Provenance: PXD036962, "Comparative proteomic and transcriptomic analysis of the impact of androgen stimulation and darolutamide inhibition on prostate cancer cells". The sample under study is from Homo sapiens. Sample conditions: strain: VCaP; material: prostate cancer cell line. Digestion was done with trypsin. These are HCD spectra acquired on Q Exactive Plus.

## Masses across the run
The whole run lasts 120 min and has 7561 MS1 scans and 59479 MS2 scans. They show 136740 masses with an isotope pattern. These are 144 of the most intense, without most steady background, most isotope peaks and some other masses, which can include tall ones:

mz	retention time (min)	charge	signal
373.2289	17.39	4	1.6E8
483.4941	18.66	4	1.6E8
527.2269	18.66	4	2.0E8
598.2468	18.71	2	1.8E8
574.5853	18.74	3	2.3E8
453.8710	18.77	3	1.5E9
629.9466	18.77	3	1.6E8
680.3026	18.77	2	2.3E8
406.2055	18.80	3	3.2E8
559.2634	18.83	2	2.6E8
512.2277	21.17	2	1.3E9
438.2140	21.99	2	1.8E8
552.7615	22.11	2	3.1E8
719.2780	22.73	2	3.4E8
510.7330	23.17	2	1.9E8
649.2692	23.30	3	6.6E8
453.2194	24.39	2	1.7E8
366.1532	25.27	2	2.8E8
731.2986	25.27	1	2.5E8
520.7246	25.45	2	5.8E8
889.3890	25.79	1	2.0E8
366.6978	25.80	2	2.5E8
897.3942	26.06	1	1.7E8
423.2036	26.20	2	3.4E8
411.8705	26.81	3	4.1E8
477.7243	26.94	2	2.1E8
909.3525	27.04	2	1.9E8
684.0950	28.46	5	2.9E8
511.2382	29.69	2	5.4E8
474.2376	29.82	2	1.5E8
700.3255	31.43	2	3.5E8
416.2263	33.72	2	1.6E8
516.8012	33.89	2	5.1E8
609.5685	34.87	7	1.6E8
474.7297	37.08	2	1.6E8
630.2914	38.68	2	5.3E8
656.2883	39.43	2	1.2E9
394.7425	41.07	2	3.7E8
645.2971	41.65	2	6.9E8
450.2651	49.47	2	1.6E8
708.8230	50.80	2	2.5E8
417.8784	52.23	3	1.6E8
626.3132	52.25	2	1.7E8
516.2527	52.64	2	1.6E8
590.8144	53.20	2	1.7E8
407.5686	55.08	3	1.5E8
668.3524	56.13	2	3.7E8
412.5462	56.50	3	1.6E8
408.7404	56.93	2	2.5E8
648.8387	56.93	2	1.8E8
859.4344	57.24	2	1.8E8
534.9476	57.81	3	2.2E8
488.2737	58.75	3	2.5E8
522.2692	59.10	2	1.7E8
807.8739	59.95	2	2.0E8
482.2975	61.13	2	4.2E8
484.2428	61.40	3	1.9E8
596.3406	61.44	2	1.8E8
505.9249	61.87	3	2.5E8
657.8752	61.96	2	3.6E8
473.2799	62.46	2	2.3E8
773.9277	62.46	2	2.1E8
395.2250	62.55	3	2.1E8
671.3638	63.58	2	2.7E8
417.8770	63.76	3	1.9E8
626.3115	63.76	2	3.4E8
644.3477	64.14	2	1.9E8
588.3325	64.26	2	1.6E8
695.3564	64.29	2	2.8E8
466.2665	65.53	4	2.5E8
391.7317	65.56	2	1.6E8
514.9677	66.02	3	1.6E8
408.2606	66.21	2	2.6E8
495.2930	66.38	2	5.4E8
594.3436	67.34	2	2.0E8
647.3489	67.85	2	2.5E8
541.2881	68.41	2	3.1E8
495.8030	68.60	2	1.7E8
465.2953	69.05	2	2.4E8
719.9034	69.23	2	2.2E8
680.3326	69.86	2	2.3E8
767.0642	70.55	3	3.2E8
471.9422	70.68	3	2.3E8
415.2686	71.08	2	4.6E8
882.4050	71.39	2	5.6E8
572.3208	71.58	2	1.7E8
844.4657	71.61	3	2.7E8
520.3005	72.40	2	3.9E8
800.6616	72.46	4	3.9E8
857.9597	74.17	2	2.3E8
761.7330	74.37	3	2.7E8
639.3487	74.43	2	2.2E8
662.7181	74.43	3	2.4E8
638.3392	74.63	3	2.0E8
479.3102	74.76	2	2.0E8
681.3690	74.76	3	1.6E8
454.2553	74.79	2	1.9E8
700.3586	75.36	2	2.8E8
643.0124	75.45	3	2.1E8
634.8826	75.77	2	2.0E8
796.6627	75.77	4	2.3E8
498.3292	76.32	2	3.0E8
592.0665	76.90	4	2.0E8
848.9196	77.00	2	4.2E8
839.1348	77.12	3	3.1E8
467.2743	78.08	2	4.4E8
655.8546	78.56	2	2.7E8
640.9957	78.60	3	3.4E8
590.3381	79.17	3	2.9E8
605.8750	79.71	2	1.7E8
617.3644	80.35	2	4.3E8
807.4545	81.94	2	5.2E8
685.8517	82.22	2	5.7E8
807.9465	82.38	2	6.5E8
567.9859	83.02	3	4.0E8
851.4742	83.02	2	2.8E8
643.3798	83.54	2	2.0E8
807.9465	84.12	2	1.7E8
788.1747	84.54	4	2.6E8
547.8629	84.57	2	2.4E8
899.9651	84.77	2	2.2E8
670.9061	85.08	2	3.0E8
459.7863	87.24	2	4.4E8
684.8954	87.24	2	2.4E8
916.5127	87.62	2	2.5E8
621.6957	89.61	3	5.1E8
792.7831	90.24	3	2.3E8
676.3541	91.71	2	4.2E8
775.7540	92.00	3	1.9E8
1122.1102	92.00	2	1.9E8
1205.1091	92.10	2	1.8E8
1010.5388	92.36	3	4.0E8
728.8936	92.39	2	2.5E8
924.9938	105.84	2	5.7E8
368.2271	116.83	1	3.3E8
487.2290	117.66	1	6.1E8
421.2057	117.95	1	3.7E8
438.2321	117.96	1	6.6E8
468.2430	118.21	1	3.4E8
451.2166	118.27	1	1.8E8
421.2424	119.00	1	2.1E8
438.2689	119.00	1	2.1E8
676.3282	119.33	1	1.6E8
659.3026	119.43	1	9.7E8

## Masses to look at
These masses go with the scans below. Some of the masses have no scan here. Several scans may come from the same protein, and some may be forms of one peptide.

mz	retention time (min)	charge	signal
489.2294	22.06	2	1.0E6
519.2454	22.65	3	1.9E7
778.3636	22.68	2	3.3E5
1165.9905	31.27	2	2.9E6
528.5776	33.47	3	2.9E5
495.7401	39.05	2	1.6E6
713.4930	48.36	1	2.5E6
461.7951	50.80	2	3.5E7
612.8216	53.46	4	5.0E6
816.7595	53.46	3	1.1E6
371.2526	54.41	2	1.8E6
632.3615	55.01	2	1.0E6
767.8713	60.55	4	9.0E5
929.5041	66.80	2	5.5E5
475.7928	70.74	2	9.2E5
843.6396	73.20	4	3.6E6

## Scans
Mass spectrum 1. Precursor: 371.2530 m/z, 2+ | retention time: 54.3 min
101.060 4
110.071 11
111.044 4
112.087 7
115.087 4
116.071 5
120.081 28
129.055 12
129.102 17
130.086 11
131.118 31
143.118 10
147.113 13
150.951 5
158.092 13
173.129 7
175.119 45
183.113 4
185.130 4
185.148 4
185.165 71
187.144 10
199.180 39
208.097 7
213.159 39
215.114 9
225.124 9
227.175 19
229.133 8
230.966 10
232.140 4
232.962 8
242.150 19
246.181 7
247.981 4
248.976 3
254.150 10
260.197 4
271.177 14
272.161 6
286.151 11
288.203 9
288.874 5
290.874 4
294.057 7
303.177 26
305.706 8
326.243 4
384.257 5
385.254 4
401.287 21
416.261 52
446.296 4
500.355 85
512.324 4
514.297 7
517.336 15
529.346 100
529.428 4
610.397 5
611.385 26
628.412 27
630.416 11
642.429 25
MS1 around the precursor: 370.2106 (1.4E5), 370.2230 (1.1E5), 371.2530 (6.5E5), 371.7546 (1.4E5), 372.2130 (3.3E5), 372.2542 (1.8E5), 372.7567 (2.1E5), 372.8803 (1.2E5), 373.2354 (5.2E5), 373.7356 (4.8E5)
Assigned peaks: 175.119 y1 +R | 232.140 y2 +G | 303.177 y3 +A | 416.261 y4 +L | 529.346 y5 +L | 642.429 y6 +L | 213.159 b2 +VL | 326.243 b3 +L | 158.092 y1-NH3 | 215.114 y2-NH3 | 286.151 y3-NH3 | 512.324 y5-NH3 | 185.165 a2 | 185.130 int. LA | 199.180 int. LL-CO | 227.175 int. LL | 242.150 int. LAG | 112.087 immonium R-NH3
Likeliest peptide: VLLLAGR
ID confidence: 85%
Other possibilities: VLAGILR (prob. 10%)

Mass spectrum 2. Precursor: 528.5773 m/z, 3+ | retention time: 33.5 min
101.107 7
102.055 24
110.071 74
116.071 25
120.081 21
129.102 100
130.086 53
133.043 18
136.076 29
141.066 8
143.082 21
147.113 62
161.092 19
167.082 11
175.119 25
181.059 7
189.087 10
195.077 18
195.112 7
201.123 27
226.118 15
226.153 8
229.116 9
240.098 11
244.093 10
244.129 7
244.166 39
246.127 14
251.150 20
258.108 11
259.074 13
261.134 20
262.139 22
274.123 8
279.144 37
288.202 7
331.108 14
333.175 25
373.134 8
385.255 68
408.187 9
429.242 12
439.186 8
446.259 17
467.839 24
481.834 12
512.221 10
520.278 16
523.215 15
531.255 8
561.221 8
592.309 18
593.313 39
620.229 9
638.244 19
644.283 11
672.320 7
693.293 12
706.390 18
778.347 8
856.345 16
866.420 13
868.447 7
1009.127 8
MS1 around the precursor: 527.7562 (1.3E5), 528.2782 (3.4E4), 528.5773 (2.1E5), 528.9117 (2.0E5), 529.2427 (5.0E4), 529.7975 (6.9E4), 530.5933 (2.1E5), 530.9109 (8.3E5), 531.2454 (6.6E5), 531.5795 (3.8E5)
Assigned peaks: 147.113 y1 +K | 262.139 y2 +D | 333.175 y3 +A | 446.259 y4 +I | 531.255 y9 2+ | 279.144 b2 +[Formyl]-LH | 408.187 b3 +E | 523.215 b4 +D | 638.244 b5 +D | 512.221 b8 2+ +KEQ | 129.102 y1-H2O | 130.086 y1-NH3 | 244.129 y2-H2O | 672.320 y6-NH3 | 644.283 y11-H2O 2+ | 261.134 b2-H2O | 620.229 b5-H2O | 439.186 b7-H2O 2+ | 561.221 b9-NH3 2+ | 251.150 a2 | 373.134 int. EQD | 101.107 immonium K | 102.055 immonium E | 110.071 immonium H
Likeliest peptide: [Formyl]-LHEDDKEQDIADK
ID confidence: 85%

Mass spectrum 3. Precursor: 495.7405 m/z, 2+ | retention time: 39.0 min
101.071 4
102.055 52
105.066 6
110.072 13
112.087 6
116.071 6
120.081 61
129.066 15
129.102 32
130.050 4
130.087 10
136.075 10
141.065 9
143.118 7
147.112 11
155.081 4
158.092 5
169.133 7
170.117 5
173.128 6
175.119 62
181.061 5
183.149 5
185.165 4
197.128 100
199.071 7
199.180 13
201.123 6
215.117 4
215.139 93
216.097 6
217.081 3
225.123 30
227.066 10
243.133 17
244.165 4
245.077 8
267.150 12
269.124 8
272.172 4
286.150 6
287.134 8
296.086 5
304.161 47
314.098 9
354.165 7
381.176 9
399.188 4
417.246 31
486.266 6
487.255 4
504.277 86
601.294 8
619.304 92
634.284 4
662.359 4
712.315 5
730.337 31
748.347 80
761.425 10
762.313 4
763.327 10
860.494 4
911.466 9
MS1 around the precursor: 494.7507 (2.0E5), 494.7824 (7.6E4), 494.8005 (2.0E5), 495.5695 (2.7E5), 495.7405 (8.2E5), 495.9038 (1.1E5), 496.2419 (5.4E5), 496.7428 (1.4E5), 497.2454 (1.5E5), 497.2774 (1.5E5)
Assigned peaks: 175.119 y1 +R | 304.161 y2 +E | 417.246 y3 +L | 504.277 y4 +S | 619.304 y5 +D | 748.347 y6 +E | 243.133 b2 +EL | 158.092 y1-NH3 | 286.150 y2-H2O | 287.134 y2-NH3 | 486.266 y4-H2O | 487.255 y4-NH3 | 601.294 y5-H2O | 730.337 y6-H2O | 225.123 b2-H2O | 354.165 b3-H2O | 102.055 a1 | 215.139 a2 | 173.128 int. SL-CO | 201.123 int. SL | 217.081 int. ED-CO | 227.066 int. ED-H2O | 245.077 int. ED | 112.087 immonium R-NH3
Likeliest peptide: ELEDSLER
ID confidence: 99%

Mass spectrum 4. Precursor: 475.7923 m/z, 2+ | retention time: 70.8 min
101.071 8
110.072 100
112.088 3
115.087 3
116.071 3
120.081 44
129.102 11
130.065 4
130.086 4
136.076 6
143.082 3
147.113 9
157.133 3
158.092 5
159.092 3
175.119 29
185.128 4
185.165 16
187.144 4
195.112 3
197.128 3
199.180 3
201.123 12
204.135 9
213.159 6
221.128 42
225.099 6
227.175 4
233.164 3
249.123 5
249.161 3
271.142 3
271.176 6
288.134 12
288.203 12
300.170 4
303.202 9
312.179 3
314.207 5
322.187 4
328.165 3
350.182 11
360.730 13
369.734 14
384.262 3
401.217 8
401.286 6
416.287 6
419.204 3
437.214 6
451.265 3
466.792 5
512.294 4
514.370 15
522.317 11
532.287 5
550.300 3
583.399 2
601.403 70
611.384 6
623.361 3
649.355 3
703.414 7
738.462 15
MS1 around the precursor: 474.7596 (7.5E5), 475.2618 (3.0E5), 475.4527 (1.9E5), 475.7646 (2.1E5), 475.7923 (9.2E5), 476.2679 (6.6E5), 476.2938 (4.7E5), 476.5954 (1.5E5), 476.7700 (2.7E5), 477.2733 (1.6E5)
Assigned peaks: 175.119 y1 +R | 288.203 y2 +L | 401.286 y3 +L | 514.370 y4 +L | 601.403 y5 +S | 738.462 y6 +H | 369.734 y6 2+ | 350.182 b3 +[Formyl]-ALH | 437.214 b4 +S | 550.300 b5 +L | 158.092 y1-NH3 | 271.176 y2-NH3 | 384.262 y3-NH3 | 360.730 y6-H2O 2+ | 195.112 b2-H2O | 419.204 b4-H2O | 532.287 b5-H2O | 185.128 a2 | 322.187 a3 | 466.792 prec-H2O 2+ | 199.180 int. LL-CO | 201.123 int. SL | 225.099 int. HS | 227.175 int. LL | 314.207 int. SLL | 451.265 int. LHSL | 110.072 immonium H | 112.088 immonium R-NH3
Likeliest peptide: [Formyl]-ALHSLLLR
ID confidence: 85%

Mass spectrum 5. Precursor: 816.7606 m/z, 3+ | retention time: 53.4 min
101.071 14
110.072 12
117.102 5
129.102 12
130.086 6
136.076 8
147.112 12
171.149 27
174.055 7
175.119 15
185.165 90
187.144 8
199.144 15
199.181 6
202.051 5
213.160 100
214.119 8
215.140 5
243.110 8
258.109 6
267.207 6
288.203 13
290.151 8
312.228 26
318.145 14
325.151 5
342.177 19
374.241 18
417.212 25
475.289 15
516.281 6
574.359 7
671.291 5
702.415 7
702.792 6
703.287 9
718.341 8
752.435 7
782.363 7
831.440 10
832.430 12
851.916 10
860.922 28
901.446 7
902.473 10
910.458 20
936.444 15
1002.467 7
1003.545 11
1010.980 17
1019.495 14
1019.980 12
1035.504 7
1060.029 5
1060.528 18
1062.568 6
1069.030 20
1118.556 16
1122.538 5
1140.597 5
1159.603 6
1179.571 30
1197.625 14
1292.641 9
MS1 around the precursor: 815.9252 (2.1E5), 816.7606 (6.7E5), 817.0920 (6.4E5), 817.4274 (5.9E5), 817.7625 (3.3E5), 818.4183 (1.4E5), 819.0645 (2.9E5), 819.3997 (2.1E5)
Assigned peaks: 147.112 y1 +K | 374.241 y4 +GGI | 475.289 y5 +T | 574.359 y6 +V | 702.415 y7 +Q | 1003.545 y10 +TAE | 1140.597 y11 +H | 1197.625 y12 +G | 860.922 y17 2+ | 910.458 y18 2+ +V | 1019.495 y19 2+ +W[Dioxidation] | 1069.030 y20 2+ +V | 1118.556 y21 2+ +V | 213.160 b2 +IV | 312.228 b3 +V | 129.102 y1-H2O | 130.086 y1-NH3 | 851.916 y17-H2O 2+ | 901.446 y18-H2O 2+ | 1010.980 y19-NH3 2+ | 1060.029 y20-H2O 2+ | 185.165 a2 | 171.149 int. VV-CO | 199.144 int. VV | 258.109 int. EQ | 290.151 int. VW[Dioxidation]-CO | 318.145 int. VW[Dioxidation] | 417.212 int. VVW[Dioxidation] | 516.281 int. VVVW[Dioxidation] | 101.071 immonium Q | 110.072 immonium H
Likeliest peptide: IVVVW[Dioxidation]VGTNNHGHTAEQVTGGIK
ID confidence: 90%

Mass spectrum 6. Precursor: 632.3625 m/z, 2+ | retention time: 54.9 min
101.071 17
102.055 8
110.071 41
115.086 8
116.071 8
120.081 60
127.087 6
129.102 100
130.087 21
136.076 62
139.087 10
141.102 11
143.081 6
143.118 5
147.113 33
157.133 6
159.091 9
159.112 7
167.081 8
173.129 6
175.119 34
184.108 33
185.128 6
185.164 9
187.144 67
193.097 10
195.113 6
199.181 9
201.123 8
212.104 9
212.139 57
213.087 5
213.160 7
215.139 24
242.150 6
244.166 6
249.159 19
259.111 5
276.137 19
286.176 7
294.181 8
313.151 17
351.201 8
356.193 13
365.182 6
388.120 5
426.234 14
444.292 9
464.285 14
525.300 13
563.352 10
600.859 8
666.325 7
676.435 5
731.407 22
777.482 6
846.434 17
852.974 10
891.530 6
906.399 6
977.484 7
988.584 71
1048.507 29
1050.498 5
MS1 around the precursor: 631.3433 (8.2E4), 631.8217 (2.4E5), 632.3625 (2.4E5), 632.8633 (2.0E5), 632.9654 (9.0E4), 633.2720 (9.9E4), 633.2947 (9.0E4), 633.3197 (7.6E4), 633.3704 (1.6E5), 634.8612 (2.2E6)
Assigned peaks: 147.113 y1 +K | 294.181 y2 +F | 351.201 y3 +G | 464.285 y4 +L | 563.352 y5 +V | 676.435 y6 +L | 777.482 y7 +T | 891.530 y8 +N | 988.584 y9 +P | 276.137 b2 +M[Oxidation]K | 129.102 y1-H2O | 130.087 y1-NH3 | 212.139 b2-CH4SO | 259.111 b2-NH3 | 313.151 int. PNT | 426.234 int. PNTL | 525.300 int. PNTLV | 120.081 immonium F
Likeliest peptide: M[Oxidation]KPNTLVLGFK
ID confidence: 99%

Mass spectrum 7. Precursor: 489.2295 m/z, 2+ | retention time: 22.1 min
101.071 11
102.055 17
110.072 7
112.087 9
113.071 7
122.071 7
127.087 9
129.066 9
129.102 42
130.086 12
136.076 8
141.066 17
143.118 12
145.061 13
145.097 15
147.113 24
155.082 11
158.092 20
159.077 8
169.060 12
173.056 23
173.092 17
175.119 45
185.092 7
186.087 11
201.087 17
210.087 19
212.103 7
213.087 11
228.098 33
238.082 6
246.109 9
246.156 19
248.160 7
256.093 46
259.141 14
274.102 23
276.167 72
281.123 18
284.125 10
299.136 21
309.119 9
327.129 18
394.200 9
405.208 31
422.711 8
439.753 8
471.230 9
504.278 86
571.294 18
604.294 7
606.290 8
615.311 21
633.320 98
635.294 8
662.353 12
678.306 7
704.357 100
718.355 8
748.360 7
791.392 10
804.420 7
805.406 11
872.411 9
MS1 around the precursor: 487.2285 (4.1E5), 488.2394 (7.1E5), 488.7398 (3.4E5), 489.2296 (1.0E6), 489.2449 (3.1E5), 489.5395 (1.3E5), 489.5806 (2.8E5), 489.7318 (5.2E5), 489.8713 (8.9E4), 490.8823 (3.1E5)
Assigned peaks: 175.119 y1 +R | 276.167 y2 +T | 405.208 y3 +E | 504.278 y4 +V | 633.320 y5 +E | 704.357 y6 +A | 805.406 y7 +T | 173.056 b2 +DG | 274.102 b3 +T | 158.092 y1-NH3 | 259.141 y2-NH3 | 615.311 y5-H2O | 394.200 y7-H2O 2+ | 422.711 y8-H2O 2+ | 256.093 b3-H2O | 327.129 b4-H2O | 145.061 a2 | 246.109 a3 | 141.066 int. GT-H2O | 145.097 int. TA-CO | 155.082 int. TA-H2O | 159.077 int. GT | 173.092 int. TA | 201.087 int. AE | 102.055 immonium E | 112.087 immonium R-NH3
Likeliest peptide: DGTAEVETR
ID confidence: 99%

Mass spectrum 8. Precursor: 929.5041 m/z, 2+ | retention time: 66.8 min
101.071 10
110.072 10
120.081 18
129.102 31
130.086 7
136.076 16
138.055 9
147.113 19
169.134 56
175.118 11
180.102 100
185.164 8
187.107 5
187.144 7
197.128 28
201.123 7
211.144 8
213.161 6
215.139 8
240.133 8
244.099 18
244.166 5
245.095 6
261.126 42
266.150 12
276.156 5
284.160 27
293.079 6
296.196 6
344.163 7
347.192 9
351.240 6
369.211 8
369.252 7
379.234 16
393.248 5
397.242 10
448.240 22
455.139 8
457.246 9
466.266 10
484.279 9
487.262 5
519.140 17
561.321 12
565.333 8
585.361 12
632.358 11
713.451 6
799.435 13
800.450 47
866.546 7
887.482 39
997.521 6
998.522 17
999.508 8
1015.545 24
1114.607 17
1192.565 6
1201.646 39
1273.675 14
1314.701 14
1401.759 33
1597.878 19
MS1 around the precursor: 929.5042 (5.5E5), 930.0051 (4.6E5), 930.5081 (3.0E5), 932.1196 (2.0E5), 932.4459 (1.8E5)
Assigned peaks: 147.113 y1 +K | 276.156 y2 +E | 347.192 y3 +A | 448.240 y4 +T | 561.321 y5 +L | 632.358 y6 +A | 800.450 y8 +PA | 887.482 y9 +S | 1015.545 y10 +Q | 1114.607 y11 +V | 1201.646 y12 +S | 1401.759 y14 +SL | 1597.878 y16 +PV | 799.435 y16 2+ | 261.126 b2 +LM[Oxidation] | 457.246 b4 +PV | 129.102 y1-H2O | 130.086 y1-NH3 | 997.521 y10-H2O | 998.522 y10-NH3 | 197.128 b2-CH4SO | 393.248 b4-CH4SO | 187.107 int. VS | 187.144 int. LT-CO | 201.123 int. SL | 215.139 int. LT | 240.133 int. PAA | 245.095 int. M[Oxidation]P | 266.150 int. PVS-H2O | 284.160 int. PVS | 344.163 int. M[Oxidation]PV | 397.242 int. PVSL | 484.279 int. PVSLS | 101.071 immonium Q
Likeliest peptide: LM[Oxidation]PVSLSVQSPAALTAEK
ID confidence: 99%

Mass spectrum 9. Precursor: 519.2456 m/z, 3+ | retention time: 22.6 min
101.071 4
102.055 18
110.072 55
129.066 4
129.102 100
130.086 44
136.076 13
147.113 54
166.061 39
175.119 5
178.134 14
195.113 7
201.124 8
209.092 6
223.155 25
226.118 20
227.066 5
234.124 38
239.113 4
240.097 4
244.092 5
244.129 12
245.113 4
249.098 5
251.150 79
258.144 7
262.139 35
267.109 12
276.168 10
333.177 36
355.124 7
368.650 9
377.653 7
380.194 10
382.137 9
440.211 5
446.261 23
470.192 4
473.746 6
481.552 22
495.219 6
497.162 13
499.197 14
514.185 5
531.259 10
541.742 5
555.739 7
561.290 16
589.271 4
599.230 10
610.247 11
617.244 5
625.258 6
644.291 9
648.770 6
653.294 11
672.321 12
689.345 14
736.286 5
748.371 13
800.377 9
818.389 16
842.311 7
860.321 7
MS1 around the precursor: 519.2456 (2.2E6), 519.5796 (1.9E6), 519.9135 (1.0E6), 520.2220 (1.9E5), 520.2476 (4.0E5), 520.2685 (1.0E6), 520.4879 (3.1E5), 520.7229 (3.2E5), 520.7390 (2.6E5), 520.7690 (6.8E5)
Against scan 2, this peptide measures about 28.00 Da lighter. Recurring here: that scan's y1, y2, y3, y4 and y9 2+. Shifted by that mass: scan 2's b2 to 251.150, b3 to 380.194, b4 to 495.219, b5 to 610.247.
Assigned peaks: 147.113 y1 +K | 262.139 y2 +D | 333.177 y3 +A | 446.261 y4 +I | 561.290 y5 +D | 689.345 y6 +Q | 818.389 y7 +E | 473.746 y8 2+ +K | 531.259 y9 2+ +D | 653.294 y11 2+ +ED | 481.552 y12 3+ +H | 251.150 b2 +LH | 380.194 b3 +E | 495.219 b4 +D | 610.247 b5 +D | 555.739 b9 2+ | 129.102 y1-H2O | 130.086 y1-NH3 | 244.129 y2-H2O | 245.113 y2-NH3 | 672.321 y6-NH3 | 800.377 y7-H2O | 644.291 y11-H2O 2+ | 223.155 a2 | 239.113 int. HE-CO | 244.092 int. QD | 249.098 int. HE-H2O | 258.144 int. KE | 267.109 int. HE | 382.137 int. HED | 497.162 int. HEDD | 101.071 immonium Q | 102.055 immonium E | 110.072 immonium H
Likeliest peptide: LHEDDKEQDIADK
ID confidence: 99%

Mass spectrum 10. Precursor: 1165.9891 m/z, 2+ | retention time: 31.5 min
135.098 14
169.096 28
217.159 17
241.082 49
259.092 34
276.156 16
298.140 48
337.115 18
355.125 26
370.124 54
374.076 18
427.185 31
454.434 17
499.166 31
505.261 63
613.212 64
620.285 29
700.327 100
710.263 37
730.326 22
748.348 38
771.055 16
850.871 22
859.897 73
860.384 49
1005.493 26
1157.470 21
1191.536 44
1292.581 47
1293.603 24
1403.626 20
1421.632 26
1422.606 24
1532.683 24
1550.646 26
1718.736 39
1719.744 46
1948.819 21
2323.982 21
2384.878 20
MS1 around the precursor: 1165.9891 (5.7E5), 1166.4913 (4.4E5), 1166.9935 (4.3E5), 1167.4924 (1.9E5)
Assigned peaks: 276.156 y2 +EK | 505.261 y4 +TQ | 620.285 y5 +D | 748.348 y6 +Q | 1005.493 y8 +EK | 1191.536 y10 +GE | 1292.581 y11 +T | 1421.632 y12 +E | 859.897 y15 2+ +PAE | 241.082 b2 +[Gln->pyro-Glu]-QE | 370.124 b3 +E | 499.166 b4 +E | 613.212 b5 +N | 710.263 b6 +P | 730.326 y6-H2O | 1403.626 y12-H2O | 1532.683 y13-H2O | 850.871 y15-H2O 2+ | 1157.470 prec-NH3 2+ | 169.096 int. PA | 259.092 int. EE | 298.140 int. PAE | 427.185 int. PAEE
Likeliest peptide: [Gln->pyro-Glu]-QEEENPAEETGEEKQDTQEK
ID confidence: 99%

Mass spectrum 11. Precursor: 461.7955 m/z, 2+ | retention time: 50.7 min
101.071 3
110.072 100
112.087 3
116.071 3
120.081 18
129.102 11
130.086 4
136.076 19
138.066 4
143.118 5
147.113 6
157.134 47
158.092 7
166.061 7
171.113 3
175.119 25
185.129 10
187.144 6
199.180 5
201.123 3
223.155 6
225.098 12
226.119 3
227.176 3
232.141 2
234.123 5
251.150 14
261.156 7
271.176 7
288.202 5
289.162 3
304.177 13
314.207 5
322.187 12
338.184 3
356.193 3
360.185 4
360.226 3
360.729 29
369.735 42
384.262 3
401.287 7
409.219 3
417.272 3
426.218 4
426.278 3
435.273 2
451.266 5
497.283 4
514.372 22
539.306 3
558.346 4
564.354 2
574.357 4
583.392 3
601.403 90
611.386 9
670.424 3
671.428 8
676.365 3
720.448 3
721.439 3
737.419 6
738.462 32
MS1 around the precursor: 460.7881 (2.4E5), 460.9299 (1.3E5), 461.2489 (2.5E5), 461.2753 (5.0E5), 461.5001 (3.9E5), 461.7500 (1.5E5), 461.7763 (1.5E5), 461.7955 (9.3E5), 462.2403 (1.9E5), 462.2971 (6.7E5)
Against scan 4, the neutral mass is about 27.99 Da lighter. Recurring here: that scan's y1, y2, y3, y4, y5, y6 and y6 2+. Shifted by that mass: that scan's b3 to 322.187, b4 to 409.219.
Assigned peaks: 175.119 y1 +R | 288.202 y2 +L | 401.287 y3 +L | 514.372 y4 +L | 601.403 y5 +S | 738.462 y6 +H | 369.735 y6 2+ | 426.278 y7 2+ +L | 185.129 b2 +AL | 322.187 b3 +H | 409.219 b4 +S | 158.092 y1-NH3 | 271.176 y2-NH3 | 384.262 y3-NH3 | 583.392 y5-H2O | 720.448 y6-H2O | 721.439 y6-NH3 | 360.729 y6-H2O 2+ | 417.272 y7-H2O 2+ | 304.177 b3-H2O | 157.134 a2 | 199.180 int. LL-CO | 201.123 int. SL | 223.155 int. LH-CO | 225.098 int. HS | 227.176 int. LL | 251.150 int. LH | 314.207 int. SLL | 338.184 int. LHS | 451.266 int. LHSL | 110.072 immonium H | 112.087 immonium R-NH3
Likeliest peptide: ALHSLLLR
ID confidence: 99%

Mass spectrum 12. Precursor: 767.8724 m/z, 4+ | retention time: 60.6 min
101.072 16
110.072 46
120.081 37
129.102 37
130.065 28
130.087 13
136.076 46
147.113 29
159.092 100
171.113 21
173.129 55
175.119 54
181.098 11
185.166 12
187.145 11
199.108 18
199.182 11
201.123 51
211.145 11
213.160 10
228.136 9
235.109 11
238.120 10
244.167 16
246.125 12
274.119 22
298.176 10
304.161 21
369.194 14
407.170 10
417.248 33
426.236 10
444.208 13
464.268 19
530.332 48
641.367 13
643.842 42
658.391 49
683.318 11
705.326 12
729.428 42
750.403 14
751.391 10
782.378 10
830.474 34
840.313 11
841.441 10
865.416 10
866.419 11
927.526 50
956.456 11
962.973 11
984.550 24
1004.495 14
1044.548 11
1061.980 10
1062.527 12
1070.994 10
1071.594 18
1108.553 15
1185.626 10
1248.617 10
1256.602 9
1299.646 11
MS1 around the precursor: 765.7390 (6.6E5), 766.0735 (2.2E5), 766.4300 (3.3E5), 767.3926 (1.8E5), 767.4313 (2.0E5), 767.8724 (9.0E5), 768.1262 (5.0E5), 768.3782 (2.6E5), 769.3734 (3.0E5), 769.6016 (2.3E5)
Assigned peaks: 175.119 y1 +R | 304.161 y2 +E | 417.248 y3 +I | 530.332 y4 +I | 658.391 y5 +Q | 729.428 y6 +A | 830.474 y7 +T | 927.526 y8 +P | 464.268 y8 2+ | 984.550 y9 +G | 1071.594 y10 +S | 1185.626 y11 +N | 865.416 y24 3+ | 201.123 b2 +LS | 1070.994 b20 2+ | 641.367 y5-NH3 | 1004.495 y19-NH3 2+ | 369.194 b3-H2O | 1061.980 b20-H2O 2+ | 173.129 a2 | 171.113 int. PT-CO | 181.098 int. PT-H2O | 185.166 int. LV-CO | 199.108 int. PT | 213.160 int. LV | 246.125 int. SW-CO | 274.119 int. SW | 407.170 int. PDGH | 683.318 int. PDGHYL | 101.072 immonium Q | 110.072 immonium H | 136.076 immonium Y | 159.092 immonium W
Likeliest peptide: LSWSPDGHYLVSAHAM[Oxidation]NNSGPTAQIIER with an M+1 precursor
ID confidence: 95%

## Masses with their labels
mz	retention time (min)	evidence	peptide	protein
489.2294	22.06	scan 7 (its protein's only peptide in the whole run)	DGTAEVETR	BRF2 (rests on one peptide)
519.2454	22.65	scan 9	LHEDDKEQDIADK	SLC12A2
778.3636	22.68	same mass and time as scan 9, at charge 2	LHEDDKEQDIADK	SLC12A2
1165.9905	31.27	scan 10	[Gln->pyro-Glu]-QEEENPAEETGEEKQDTQEK	ENSA
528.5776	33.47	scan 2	[Formyl]-LHEDDKEQDIADK	SLC12A2
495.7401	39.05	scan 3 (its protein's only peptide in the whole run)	ELEDSLER	HIP1 (rests on one peptide)
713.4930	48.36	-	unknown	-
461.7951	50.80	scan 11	ALHSLLLR	PAFAH1B3
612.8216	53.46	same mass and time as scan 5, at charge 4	IVVVW[Dioxidation]VGTNNHGHTAEQVTGGIK	PAFAH1B3
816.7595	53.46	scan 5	IVVVW[Dioxidation]VGTNNHGHTAEQVTGGIK	PAFAH1B3
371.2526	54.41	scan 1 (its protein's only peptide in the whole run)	VLLLAGR	CENPB (rests on one peptide)
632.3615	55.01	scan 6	M[Oxidation]KPNTLVLGFK	SLC12A2
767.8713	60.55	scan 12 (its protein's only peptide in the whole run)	LSWSPDGHYLVSAHAM[Oxidation]NNSGPTAQIIER with an M+1 precursor	HIRA (rests on one peptide)
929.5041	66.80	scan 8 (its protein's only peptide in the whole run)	LM[Oxidation]PVSLSVQSPAALTAEK	HIRA (rests on one peptide)
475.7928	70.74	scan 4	[Formyl]-ALHSLLLR	PAFAH1B3
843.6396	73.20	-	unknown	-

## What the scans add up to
- Scans 2, 6 and 9: 2 peptides of Solute carrier family 12 member 2 (SLC12A2, P55011). These scans cover residues 879-889 and 1113-1125 of its 1212 residues.
- Scans 4, 5 and 11: 2 peptides of Platelet-activating factor acetylhydrolase IB subunit alpha1 (PAFAH1B3, Q15102). These scans cover residues 96-118 and 207-214 of its 231 residues.
- Scans 8 and 12: 2 peptides of Protein HIRA (HIRA, P54198). These scans cover residues 228-255 and 652-669 of its 1017 residues.